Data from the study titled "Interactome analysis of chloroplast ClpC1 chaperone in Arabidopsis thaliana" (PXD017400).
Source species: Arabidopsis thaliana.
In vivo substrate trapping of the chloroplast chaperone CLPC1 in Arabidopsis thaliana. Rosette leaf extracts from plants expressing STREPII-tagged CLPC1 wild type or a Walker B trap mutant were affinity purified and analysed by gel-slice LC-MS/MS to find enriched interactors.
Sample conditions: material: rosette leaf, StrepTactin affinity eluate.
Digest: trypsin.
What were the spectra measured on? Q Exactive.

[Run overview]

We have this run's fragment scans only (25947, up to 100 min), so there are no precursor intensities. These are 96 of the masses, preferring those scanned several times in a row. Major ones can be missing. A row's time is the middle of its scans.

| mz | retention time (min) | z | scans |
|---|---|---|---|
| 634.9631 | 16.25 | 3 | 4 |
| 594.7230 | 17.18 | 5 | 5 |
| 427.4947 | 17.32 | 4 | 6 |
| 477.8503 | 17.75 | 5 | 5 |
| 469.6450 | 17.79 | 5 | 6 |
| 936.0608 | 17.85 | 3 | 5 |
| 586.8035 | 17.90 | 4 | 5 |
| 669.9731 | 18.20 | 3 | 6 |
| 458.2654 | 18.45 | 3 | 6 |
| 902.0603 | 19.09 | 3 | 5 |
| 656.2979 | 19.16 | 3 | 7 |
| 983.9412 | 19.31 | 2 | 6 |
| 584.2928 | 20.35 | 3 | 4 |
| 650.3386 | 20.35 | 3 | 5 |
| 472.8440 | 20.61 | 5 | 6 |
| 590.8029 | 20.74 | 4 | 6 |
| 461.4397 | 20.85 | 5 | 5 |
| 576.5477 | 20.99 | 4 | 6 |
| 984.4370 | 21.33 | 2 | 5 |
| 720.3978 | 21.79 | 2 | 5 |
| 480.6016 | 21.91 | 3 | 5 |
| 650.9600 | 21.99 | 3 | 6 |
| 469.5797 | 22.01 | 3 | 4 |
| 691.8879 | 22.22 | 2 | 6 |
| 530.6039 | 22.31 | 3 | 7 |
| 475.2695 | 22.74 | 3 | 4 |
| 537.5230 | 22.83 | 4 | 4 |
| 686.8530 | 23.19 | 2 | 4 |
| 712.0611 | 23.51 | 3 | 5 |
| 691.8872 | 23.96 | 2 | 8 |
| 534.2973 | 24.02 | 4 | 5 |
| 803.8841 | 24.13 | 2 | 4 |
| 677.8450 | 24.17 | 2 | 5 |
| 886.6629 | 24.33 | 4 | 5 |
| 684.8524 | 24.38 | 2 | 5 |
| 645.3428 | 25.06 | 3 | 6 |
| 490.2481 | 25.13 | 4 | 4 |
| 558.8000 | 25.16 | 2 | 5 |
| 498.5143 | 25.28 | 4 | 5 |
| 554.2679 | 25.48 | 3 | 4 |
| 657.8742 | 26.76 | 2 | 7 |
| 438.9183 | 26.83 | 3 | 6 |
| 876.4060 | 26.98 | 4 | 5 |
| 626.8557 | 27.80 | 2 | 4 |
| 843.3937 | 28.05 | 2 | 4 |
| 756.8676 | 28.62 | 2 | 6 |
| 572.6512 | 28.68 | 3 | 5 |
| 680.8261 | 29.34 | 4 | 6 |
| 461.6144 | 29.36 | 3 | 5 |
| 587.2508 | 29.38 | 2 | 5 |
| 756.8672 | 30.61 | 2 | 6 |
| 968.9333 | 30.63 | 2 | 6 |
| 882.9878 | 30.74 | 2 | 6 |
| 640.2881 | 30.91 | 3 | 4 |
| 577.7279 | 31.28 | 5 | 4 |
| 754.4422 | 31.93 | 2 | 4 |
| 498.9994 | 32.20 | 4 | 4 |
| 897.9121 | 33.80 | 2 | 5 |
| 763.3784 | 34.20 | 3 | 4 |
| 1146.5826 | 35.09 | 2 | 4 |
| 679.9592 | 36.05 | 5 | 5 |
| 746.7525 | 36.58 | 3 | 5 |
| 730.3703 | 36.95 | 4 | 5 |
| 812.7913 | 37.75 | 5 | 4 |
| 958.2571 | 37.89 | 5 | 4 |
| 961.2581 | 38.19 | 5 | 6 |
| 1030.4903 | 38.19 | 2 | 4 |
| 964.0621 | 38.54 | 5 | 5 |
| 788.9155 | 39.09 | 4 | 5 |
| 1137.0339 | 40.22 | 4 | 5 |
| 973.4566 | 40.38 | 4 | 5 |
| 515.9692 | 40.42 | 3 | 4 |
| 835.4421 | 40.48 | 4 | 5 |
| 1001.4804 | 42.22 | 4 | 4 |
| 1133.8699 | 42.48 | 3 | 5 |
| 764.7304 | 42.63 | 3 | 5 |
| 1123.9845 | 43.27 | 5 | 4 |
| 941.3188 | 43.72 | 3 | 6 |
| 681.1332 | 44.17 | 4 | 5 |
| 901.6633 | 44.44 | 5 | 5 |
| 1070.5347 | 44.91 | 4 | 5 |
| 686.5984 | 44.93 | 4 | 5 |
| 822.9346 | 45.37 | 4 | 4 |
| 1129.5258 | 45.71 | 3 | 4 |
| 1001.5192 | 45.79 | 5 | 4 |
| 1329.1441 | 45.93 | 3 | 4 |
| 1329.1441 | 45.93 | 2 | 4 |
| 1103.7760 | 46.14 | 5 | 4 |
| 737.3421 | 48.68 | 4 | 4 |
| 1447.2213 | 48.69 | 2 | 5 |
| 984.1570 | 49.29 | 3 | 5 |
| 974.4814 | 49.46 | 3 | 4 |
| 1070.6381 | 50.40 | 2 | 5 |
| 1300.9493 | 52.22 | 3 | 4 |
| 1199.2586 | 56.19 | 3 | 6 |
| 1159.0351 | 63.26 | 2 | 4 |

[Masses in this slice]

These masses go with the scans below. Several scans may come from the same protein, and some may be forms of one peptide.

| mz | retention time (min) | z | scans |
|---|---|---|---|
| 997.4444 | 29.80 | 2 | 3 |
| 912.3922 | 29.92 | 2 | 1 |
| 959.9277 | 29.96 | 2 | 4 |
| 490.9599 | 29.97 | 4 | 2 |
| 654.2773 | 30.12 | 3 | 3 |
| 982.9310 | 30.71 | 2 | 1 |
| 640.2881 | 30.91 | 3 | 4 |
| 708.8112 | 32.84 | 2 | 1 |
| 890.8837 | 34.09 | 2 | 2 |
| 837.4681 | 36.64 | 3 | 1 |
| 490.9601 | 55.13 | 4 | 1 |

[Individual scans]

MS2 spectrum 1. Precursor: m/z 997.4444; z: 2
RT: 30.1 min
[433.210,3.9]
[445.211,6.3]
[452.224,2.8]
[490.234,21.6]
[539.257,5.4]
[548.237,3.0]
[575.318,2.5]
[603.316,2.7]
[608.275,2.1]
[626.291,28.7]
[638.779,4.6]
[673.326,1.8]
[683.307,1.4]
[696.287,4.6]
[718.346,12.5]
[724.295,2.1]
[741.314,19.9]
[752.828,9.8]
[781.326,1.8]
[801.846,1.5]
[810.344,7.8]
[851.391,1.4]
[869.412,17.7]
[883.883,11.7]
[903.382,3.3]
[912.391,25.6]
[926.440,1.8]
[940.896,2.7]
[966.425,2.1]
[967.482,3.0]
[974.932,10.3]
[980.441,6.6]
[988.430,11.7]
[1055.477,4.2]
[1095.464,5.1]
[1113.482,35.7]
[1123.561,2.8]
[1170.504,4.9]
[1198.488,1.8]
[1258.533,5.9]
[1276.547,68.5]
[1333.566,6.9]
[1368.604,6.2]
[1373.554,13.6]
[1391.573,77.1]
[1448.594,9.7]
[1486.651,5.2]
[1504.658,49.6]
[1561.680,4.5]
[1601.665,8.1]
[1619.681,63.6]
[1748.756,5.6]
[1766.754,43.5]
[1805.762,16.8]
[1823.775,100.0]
Top candidate: [Carbamidomethyl]-IGFDLDYDEKDSSYNR, very likely, 90%
From: Chaperone protein ClpC1, chloroplastic (CLPC1, Q9FI56)
Fragment ions:
| m/z | ion |
|---|---|
| 433.21 | int GFDL |
| 452.22 | y3 |
| 490.23 | b4 |
| 539.26 | y4 |
| 548.24 | y9-H2O^2 |
| 575.32 | a5 |
| 603.32 | b5 |
| 608.28 | y5-H2O |
| 626.29 | y5 |
| 638.78 | y10^2 |
| 696.29 | y11^2 |
| 718.35 | b6 |
| 724.30 | y6-NH3 |
| 741.31 | y6 |
| 752.83 | y12^2 |
| 810.34 | y13^2 |
| 851.39 | y7-H2O |
| 869.41 | y7 |
| 883.88 | y14^2 |
| 903.38 | y15-H2O^2 |
| 912.39 | y15^2 |
| 980.44 | y8-H2O |
| 988.43 | precursor-H2O^2 |
| 1095.46 | y9-H2O |
| 1113.48 | y9 |
| 1258.53 | y10-H2O |
| 1276.55 | y10 |
| 1368.60 | b11 |
| 1373.55 | y11-H2O |
| 1391.57 | y11 |
| 1486.65 | y12-H2O |
| 1504.66 | y12 |
| 1601.67 | y13-H2O |
| 1619.68 | y13 |
| 1748.76 | y14-H2O |
| 1766.75 | y14 |
| 1805.76 | y15-H2O |
| 1823.78 | y15 |

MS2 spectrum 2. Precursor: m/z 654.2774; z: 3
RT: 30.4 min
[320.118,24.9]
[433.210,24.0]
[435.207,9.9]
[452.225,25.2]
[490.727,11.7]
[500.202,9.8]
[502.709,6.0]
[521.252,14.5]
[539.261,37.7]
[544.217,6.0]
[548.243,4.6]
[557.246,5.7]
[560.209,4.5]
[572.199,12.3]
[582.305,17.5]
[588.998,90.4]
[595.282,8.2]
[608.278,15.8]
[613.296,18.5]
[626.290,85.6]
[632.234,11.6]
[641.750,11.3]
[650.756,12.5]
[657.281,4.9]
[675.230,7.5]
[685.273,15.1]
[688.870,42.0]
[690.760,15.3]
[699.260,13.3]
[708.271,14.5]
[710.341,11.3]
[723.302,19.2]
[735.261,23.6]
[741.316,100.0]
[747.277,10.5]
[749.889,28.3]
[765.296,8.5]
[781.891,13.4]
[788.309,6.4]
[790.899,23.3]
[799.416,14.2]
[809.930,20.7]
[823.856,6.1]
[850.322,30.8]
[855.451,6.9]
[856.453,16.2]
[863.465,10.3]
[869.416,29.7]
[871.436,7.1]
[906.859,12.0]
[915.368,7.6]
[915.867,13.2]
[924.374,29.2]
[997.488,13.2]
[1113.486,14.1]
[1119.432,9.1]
Compared with scan 1, this peptide measures about 33.06 Da lighter. The peaks in common include scan 1's y3, y4, y5, y6, y7 and y9. Shifted by that mass: scan 1's b6 to 685.27.
Top candidate: IGFDLDYDEKDSSYNR + an aluminium ion in place of three protons (+23.958 Da) (site open), very likely, 90%
From: Chaperone protein ClpC1, chloroplastic (CLPC1, Q9FI56)
Fragment ions:
| m/z | ion |
|---|---|
| 433.21 | b4 |
| 435.21 | y7^2 |
| 452.23 | y3 |
| 490.73 | y8-H2O^2 |
| 521.25 | y4-H2O |
| 539.26 | y4 |
| 548.24 | y9-H2O^2 |
| 557.25 | y9^2 |
| 608.28 | y5-H2O |
| 626.29 | y5 |
| 657.28 | a6 |
| 685.27 | b6 |
| 699.26 | y11-H2O^2 |
| 708.27 | y11^2 |
| 723.30 | y6-H2O |
| 741.32 | y6 |
| 869.42 | y7 |
| 915.37 | y15-H2O^2 |
| 915.87 | y15-NH3^2 |
| 924.37 | y15^2 |
| 1113.49 | y9 |

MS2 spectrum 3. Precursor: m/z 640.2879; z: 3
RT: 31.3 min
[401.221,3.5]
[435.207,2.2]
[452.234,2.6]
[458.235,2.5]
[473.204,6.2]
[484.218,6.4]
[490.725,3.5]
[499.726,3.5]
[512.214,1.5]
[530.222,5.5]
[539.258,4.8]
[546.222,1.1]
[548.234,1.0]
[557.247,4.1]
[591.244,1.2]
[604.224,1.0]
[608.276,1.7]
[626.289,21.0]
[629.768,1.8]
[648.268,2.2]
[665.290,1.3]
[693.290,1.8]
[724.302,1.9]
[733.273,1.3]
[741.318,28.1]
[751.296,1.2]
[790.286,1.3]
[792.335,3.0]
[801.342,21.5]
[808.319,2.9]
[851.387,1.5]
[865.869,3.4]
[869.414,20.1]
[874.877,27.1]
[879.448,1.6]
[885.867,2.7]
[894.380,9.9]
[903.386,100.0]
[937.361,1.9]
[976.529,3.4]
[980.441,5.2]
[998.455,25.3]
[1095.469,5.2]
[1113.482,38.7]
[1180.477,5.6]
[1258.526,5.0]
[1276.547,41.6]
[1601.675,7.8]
Top candidate: no reliable match

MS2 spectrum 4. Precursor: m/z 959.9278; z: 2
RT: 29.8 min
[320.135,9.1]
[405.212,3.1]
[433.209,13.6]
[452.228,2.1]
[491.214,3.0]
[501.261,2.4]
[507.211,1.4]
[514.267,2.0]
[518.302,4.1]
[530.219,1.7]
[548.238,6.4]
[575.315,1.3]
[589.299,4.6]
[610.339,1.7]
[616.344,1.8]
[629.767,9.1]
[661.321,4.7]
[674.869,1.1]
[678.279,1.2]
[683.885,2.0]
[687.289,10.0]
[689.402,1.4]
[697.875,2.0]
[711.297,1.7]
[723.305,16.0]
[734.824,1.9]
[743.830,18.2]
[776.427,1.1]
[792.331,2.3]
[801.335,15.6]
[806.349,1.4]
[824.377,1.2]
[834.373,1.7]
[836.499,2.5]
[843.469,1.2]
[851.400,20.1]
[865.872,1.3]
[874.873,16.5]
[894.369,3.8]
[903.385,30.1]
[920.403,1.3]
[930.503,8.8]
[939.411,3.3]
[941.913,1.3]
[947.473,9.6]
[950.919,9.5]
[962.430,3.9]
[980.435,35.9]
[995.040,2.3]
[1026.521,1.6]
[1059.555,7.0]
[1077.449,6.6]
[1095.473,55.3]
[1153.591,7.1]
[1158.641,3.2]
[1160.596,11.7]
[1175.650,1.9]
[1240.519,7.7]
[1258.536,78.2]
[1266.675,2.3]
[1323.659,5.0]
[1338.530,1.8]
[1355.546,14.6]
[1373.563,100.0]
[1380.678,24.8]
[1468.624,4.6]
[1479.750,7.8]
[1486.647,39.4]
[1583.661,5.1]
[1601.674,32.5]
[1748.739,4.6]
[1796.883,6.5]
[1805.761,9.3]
Relative to scan 1, this peptide measures about 75.03 Da lighter. Shared peaks include scan 1's y3. Moved by the same mass, divided by the ion's charge: that scan's y15 to 1748.74 (y14 here), y15^2 to 874.87 (y14^2 here).
Top candidate: IGFDLDYDEKD[Dehydrated]SSYNR, toss-up, 55%; else IGFDLDYDEKDS[Dehydrated]SYNR, long shot, 15%; else IGFDLDYDEKDSS[Dehydrated]YNR, long shot, 15%
From: Chaperone protein ClpC1, chloroplastic (CLPC1, Q9FI56)
Fragment ions, assuming the first:
| m/z | ion |
|---|---|
| 405.21 | a4 |
| 433.21 | b4 |
| 452.23 | y3 |
| 491.21 | int FDLD |
| 507.21 | int DLDY |
| 548.24 | y9^2 |
| 629.77 | y10^2 |
| 661.32 | b6 |
| 678.28 | y11-H2O^2 |
| 687.29 | y11^2 |
| 723.31 | y6 |
| 734.82 | y12-H2O^2 |
| 743.83 | y12^2 |
| 792.33 | y13-H2O^2 |
| 801.34 | y13^2 |
| 824.38 | b7 |
| 834.37 | y7-NH3 |
| 851.40 | y7 |
| 865.87 | y14-H2O^2 |
| 874.87 | y14^2 |
| 903.39 | y15^2 |
| 939.41 | b8 |
| 950.92 | precursor-H2O^2 |
| 962.43 | y8-H2O |
| 980.44 | y8 |
| 1077.45 | y9-H2O |
| 1095.47 | y9 |
| 1240.52 | y10-H2O |
| 1258.54 | y10 |
| 1355.55 | y11-H2O |
| 1373.56 | y11 |
| 1468.62 | y12-H2O |
| 1486.65 | y12 |
| 1583.66 | y13-H2O |
| 1601.67 | y13 |
| 1748.74 | y14 |
| 1805.76 | y15 |

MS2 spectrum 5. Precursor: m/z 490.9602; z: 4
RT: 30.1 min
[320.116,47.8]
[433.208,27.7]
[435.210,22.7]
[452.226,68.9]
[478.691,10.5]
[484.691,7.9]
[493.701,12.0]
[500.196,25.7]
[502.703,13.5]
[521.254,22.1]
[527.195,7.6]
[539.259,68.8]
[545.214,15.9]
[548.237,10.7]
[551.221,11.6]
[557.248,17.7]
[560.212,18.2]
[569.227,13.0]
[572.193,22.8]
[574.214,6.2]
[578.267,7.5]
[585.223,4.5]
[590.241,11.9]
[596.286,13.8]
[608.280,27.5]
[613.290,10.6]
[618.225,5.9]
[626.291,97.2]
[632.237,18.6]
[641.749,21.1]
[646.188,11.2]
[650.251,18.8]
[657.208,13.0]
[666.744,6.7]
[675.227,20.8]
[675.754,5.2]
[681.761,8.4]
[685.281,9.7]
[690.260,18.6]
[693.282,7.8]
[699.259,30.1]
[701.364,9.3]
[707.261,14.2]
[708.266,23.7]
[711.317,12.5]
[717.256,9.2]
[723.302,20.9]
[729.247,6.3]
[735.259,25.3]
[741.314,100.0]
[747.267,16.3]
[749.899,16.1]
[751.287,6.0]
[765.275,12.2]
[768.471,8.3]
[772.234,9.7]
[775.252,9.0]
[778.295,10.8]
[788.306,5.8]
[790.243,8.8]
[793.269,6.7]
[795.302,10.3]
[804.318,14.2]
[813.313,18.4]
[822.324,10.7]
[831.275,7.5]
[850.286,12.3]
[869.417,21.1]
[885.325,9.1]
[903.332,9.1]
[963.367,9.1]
Same neutral mass as scan 2, in a different charge state and at about the same time. The peaks in common include that scan's y3, y4, y5, y6, y7, y7^2, y9^2 and y11^2.
Top candidate: IGFDLDYDEKDSSYNR with an aluminium ion in place of three protons (+23.958 Da); the site is not settled, very likely, 90%
From: Chaperone protein ClpC1, chloroplastic (CLPC1, Q9FI56)
Fragment ions:
| m/z | ion |
|---|---|
| 433.21 | b4 |
| 435.21 | y7^2 |
| 452.23 | y3 |
| 521.25 | y4-H2O |
| 539.26 | y4 |
| 548.24 | y9-H2O^2 |
| 557.25 | y9^2 |
| 608.28 | y5-H2O |
| 626.29 | y5 |
| 685.28 | b6 |
| 699.26 | y11-H2O^2 |
| 708.27 | y11^2 |
| 723.30 | y6-H2O |
| 741.31 | y6 |
| 813.31 | y13-H2O^2 |
| 822.32 | y13^2 |
| 869.42 | y7 |
| 963.37 | b8 |

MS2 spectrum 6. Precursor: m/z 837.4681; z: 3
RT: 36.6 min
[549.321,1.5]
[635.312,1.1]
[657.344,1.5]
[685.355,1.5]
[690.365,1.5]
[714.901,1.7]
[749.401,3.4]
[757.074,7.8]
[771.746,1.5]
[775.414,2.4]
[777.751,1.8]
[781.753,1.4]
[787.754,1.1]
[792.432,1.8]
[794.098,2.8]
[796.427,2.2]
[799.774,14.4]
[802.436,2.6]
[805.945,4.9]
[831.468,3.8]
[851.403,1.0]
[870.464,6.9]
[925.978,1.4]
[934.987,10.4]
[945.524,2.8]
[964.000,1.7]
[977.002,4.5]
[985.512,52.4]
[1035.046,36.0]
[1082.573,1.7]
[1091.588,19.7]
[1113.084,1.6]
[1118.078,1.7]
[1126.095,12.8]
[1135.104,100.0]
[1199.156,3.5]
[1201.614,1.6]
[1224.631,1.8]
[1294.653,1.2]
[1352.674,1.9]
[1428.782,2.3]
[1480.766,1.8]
Top candidate: IKSLVTEELKQYFRPEFLNR, near certain, 99%
From: Chaperone protein ClpC1, chloroplastic (CLPC1, Q9FI56) (or a close relative)
Fragment ions:
| m/z | ion |
|---|---|
| 549.32 | y4 |
| 685.36 | y10^2 |
| 749.40 | y11^2 |
| 757.07 | y18^3 |
| 775.41 | y6 |
| 799.77 | y19^3 |
| 805.95 | y12^2 |
| 831.47 | precursor-H2O^3 |
| 870.46 | y13^2 |
| 925.98 | y14-H2O^2 |
| 934.99 | y14^2 |
| 977.00 | y15-NH3^2 |
| 985.51 | y15^2 |
| 1035.05 | y16^2 |
| 1082.57 | y17-H2O^2 |
| 1091.59 | y17^2 |
| 1126.10 | y18-H2O^2 |
| 1135.10 | y18^2 |
| 1199.16 | y19^2 |
| 1352.67 | y10-NH3 |
| 1480.77 | y11-NH3 |

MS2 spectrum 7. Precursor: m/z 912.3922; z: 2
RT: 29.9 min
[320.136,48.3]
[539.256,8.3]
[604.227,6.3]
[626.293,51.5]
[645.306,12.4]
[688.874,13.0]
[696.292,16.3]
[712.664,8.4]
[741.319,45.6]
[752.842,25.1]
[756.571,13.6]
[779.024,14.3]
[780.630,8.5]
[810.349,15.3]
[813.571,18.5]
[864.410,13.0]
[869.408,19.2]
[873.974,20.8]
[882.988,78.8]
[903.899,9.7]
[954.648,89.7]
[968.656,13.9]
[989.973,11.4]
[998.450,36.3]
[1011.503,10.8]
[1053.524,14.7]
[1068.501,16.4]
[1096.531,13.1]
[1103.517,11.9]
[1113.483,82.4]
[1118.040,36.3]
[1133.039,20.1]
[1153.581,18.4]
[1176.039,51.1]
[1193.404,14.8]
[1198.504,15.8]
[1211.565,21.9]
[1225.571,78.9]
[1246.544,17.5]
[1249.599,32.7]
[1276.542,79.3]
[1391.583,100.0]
Compared with scan 1, this peptide measures about 170.10 Da lighter. Recurring here: scan 1's y6, y7, y9, y10, y11, y11^2, y12^2 and y13^2. Shifted by that mass: scan 1's b11 to 1198.50 (b10 here).
Top candidate: GFDLDYDEKDSSYNR, near certain, 99%
From: Chaperone protein ClpC1, chloroplastic (CLPC1, Q9FI56)
Fragment ions:
| m/z | ion |
|---|---|
| 539.26 | y4 |
| 626.29 | y5 |
| 696.29 | y11^2 |
| 741.32 | y6 |
| 752.84 | y12^2 |
| 810.35 | y13^2 |
| 869.41 | y7 |
| 998.45 | y8 |
| 1113.48 | y9 |
| 1198.50 | b10 |
| 1276.54 | y10 |
| 1391.58 | y11 |

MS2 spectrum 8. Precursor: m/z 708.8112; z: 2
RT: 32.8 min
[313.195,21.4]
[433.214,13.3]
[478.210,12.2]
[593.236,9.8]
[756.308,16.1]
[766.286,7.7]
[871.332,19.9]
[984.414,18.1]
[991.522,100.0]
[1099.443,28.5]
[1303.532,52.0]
Top candidate: IGFDLDYDEKDS, near certain, 99%
From: Chaperone protein ClpC1, chloroplastic (CLPC1, Q9FI56)
Fragment ions:
| m/z | ion |
|---|---|
| 433.21 | b4 |
| 478.21 | y4 |
| 593.24 | y5 |
| 756.31 | y6 |
| 871.33 | y7 |
| 984.41 | y8 |
| 1099.44 | y9 |
| 1303.53 | y11 |

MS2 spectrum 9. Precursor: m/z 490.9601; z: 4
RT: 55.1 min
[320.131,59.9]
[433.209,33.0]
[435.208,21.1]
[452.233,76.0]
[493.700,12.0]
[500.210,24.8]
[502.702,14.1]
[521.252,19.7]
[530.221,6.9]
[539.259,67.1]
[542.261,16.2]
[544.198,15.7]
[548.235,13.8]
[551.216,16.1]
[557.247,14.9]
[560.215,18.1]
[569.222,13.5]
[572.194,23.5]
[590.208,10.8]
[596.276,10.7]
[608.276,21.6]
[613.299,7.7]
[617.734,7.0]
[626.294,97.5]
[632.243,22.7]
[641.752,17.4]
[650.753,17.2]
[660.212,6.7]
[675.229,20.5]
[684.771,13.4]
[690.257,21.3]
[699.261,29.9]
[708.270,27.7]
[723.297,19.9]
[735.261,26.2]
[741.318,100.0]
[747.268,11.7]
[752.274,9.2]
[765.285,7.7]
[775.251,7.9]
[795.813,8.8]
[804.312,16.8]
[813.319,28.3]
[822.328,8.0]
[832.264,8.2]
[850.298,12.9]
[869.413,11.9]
The same precursor as scan 5, but 25 min later. A modification may sit on another residue here, which would move the fragments between the two sites. Recurring here: that scan's y3, y4, y5, y6, y7, y7^2, y11^2 and y13^2.
Top candidate: IGFDLDYDEKDSSYNR with an aluminium ion in place of three protons (+23.958 Da); the site is not settled, very likely, 90%
From: Chaperone protein ClpC1, chloroplastic (CLPC1, Q9FI56)
Fragment ions:
| m/z | ion |
|---|---|
| 433.21 | b4 |
| 435.21 | y7^2 |
| 452.23 | y3 |
| 521.25 | y4-H2O |
| 539.26 | y4 |
| 560.22 | y9-H2O^2 |
| 569.22 | y9^2 |
| 608.28 | y5-H2O |
| 626.29 | y5 |
| 641.75 | y10-H2O^2 |
| 650.75 | y10^2 |
| 699.26 | y11-H2O^2 |
| 708.27 | y11^2 |
| 723.30 | y6-H2O |
| 741.32 | y6 |
| 813.32 | y13-H2O^2 |
| 822.33 | y13^2 |
| 869.41 | y7 |

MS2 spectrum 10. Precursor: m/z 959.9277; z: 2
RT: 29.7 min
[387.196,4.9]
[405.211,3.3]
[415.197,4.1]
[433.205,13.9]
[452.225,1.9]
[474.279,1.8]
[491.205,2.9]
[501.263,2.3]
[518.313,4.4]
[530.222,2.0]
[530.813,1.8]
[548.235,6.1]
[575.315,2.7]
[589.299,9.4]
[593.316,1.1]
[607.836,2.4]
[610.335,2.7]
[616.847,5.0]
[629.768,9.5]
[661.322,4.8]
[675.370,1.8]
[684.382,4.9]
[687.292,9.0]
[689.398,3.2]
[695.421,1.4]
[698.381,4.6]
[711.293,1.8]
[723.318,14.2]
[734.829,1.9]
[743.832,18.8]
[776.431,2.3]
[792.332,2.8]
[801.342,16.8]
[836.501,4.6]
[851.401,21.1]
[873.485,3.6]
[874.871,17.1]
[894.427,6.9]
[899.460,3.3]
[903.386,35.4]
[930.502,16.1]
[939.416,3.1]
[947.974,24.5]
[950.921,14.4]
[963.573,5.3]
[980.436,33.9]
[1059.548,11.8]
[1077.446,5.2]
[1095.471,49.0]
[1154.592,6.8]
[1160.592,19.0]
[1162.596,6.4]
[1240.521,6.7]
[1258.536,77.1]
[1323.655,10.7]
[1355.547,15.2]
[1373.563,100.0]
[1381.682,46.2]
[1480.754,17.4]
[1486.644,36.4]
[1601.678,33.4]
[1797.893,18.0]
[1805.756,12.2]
Relative to scan 2, the neutral mass is about 41.97 Da lighter. Shared peaks include scan 2's b4 and y3. Moved by the same mass, divided by the ion's charge: scan 2's y11^2 to 687.29, y15^2 to 903.39.
Top candidate: IGFDLDYDEKD[Dehydrated]SSYNR, toss-up, 55%; else IGFDLDYDEKDS[Dehydrated]SYNR, long shot, 15%; else IGFDLDYDEKDSS[Dehydrated]YNR, long shot, 15%
From: Chaperone protein ClpC1, chloroplastic (CLPC1, Q9FI56)
Fragment ions, assuming the first:
| m/z | ion |
|---|---|
| 405.21 | a4 |
| 415.20 | b4-H2O |
| 433.21 | b4 |
| 452.23 | y3 |
| 548.24 | y9^2 |
| 629.77 | y10^2 |
| 661.32 | b6 |
| 687.29 | y11^2 |
| 723.32 | y6 |
| 734.83 | y12-H2O^2 |
| 743.83 | y12^2 |
| 792.33 | y13-H2O^2 |
| 801.34 | y13^2 |
| 851.40 | y7 |
| 874.87 | y14^2 |
| 903.39 | y15^2 |
| 939.42 | b8 |
| 950.92 | precursor-H2O^2 |
| 980.44 | y8 |
| 1077.45 | y9-H2O |
| 1095.47 | y9 |
| 1240.52 | y10-H2O |
| 1258.54 | y10 |
| 1355.55 | y11-H2O |
| 1373.56 | y11 |
| 1486.64 | y12 |
| 1601.68 | y13 |
| 1805.76 | y15 |

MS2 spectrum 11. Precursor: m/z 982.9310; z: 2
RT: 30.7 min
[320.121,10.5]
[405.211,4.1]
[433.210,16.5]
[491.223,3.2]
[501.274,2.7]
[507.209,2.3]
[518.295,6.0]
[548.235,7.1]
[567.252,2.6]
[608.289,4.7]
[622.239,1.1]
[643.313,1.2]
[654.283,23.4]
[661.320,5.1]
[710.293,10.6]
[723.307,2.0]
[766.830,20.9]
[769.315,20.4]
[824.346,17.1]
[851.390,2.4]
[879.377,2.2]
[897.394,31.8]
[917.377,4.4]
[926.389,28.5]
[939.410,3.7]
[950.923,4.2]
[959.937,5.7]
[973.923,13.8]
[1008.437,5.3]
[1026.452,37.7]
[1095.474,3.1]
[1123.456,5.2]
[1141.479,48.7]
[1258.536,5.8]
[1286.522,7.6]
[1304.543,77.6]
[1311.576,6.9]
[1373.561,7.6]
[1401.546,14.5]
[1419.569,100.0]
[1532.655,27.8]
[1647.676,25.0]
Relative to scan 5, this peptide measures about 4.04 Da heavier. Shared peaks include scan 5's b4. Moved by the same mass, divided by the ion's charge: that scan's y11^2 to 710.29, y13^2 to 824.35.
Top candidate: IGFDLDYDEKDSS[Formyl]YNR, likely, 80%; else IGFDLDYDEKDS[Formyl]SYNR, long shot, 5%; else something unlisted, long shot, 15%
From: Chaperone protein ClpC1, chloroplastic (CLPC1, Q9FI56)
Fragment ions, assuming the first:
| m/z | ion |
|---|---|
| 405.21 | a4 |
| 433.21 | b4 |
| 507.21 | int DLDY |
| 567.25 | y4 |
| 643.31 | b6-H2O |
| 654.28 | y5 |
| 661.32 | b6 |
| 710.29 | y11^2 |
| 766.83 | y12^2 |
| 769.32 | y6 |
| 824.35 | y13^2 |
| 917.38 | y15-H2O^2 |
| 926.39 | y15^2 |
| 939.41 | b8 |
| 973.92 | precursor-H2O^2 |
| 1008.44 | y8-H2O |
| 1026.45 | y8 |
| 1123.46 | y9-H2O |
| 1141.48 | y9 |
| 1286.52 | y10-H2O |
| 1304.54 | y10 |
| 1311.58 | b11 |
| 1401.55 | y11-H2O |
| 1419.57 | y11 |
| 1532.66 | y12 |
| 1647.68 | y13 |

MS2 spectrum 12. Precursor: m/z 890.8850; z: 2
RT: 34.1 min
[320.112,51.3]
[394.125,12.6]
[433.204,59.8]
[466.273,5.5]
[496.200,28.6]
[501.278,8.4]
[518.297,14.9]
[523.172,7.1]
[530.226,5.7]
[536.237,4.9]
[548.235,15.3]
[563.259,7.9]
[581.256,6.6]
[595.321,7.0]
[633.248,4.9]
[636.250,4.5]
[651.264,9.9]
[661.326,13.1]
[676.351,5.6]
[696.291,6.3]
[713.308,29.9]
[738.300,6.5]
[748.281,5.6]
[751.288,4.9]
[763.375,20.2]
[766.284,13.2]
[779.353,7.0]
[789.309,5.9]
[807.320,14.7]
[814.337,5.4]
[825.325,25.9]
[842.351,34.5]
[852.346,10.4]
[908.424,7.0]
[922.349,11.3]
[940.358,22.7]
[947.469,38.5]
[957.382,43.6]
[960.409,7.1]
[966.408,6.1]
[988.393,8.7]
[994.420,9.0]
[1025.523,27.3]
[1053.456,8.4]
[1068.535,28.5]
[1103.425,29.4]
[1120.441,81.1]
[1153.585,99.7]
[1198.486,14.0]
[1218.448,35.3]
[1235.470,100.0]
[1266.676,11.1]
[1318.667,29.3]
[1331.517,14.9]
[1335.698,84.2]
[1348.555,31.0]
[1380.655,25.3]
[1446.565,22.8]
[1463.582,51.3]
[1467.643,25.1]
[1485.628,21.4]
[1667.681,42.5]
Against scan 8, this peptide measures about 364.15 Da heavier. The peaks in common include scan 8's b4. Shifted by that mass: scan 8's y4 to 842.35 (y7 here), y5 to 957.38 (y8 here), y6 to 1120.44 (y9 here), y7 to 1235.47 (y10 here), y8 to 1348.56 (y11 here).
Top candidate: IGFDLDYDEKDSSYN, near certain, 99%
From: Chaperone protein ClpC1, chloroplastic (CLPC1, Q9FI56)
Fragment ions:
| m/z | ion |
|---|---|
| 394.13 | int DYD |
| 433.20 | b4 |
| 536.24 | int YDEK |
| 661.33 | b6 |
| 696.29 | y6-NH3 |
| 713.31 | y6 |
| 825.33 | y7-NH3 |
| 842.35 | y7 |
| 940.36 | y8-NH3 |
| 957.38 | y8 |
| 1103.43 | y9-NH3 |
| 1120.44 | y9 |
| 1218.45 | y10-NH3 |
| 1235.47 | y10 |
| 1331.52 | y11-NH3 |
| 1348.56 | y11 |
| 1446.57 | y12-NH3 |
| 1463.58 | y12 |
| 1467.64 | b13-H2O |
| 1485.63 | b13 |
| 1667.68 | y14 |

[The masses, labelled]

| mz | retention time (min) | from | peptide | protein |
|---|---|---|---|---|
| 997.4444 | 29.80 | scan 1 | [Carbamidomethyl]-IGFDLDYDEKDSSYNR | CLPC1 |
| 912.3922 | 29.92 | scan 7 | GFDLDYDEKDSSYNR | CLPC1 |
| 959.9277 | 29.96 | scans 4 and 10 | IGFDLDYDEKD[Dehydrated]SSYNR (site uncertain) | CLPC1 |
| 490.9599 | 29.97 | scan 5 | IGFDLDYDEKDSSYNR + an aluminium ion in place of three protons (+23.958 Da) (site open) | CLPC1 |
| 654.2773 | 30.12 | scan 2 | IGFDLDYDEKDSSYNR and an aluminium ion in place of three protons (+23.958 Da), position not fixed by the fragments | CLPC1 |
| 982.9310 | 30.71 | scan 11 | IGFDLDYDEKDSS[Formyl]YNR (site uncertain) | CLPC1 |
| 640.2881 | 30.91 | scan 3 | unknown | - |
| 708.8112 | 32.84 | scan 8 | IGFDLDYDEKDS | CLPC1 |
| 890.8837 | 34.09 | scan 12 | IGFDLDYDEKDSSYN | CLPC1 |
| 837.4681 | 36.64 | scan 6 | IKSLVTEELKQYFRPEFLNR | CLPC1 (or a close relative) |
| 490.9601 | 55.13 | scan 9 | IGFDLDYDEKDSSYNR and an aluminium ion in place of three protons (+23.958 Da), position not fixed by the fragments | CLPC1 |

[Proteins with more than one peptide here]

- Scans 1, 2, 4, 5, 6, 7, 8, 9, 10, 11 and 12: 5 peptides of Chaperone protein ClpC1, chloroplastic (CLPC1, Q9FI56). These scans cover residues 772-807 of its 929 residues. 1 of the peptides could also come from a close relative.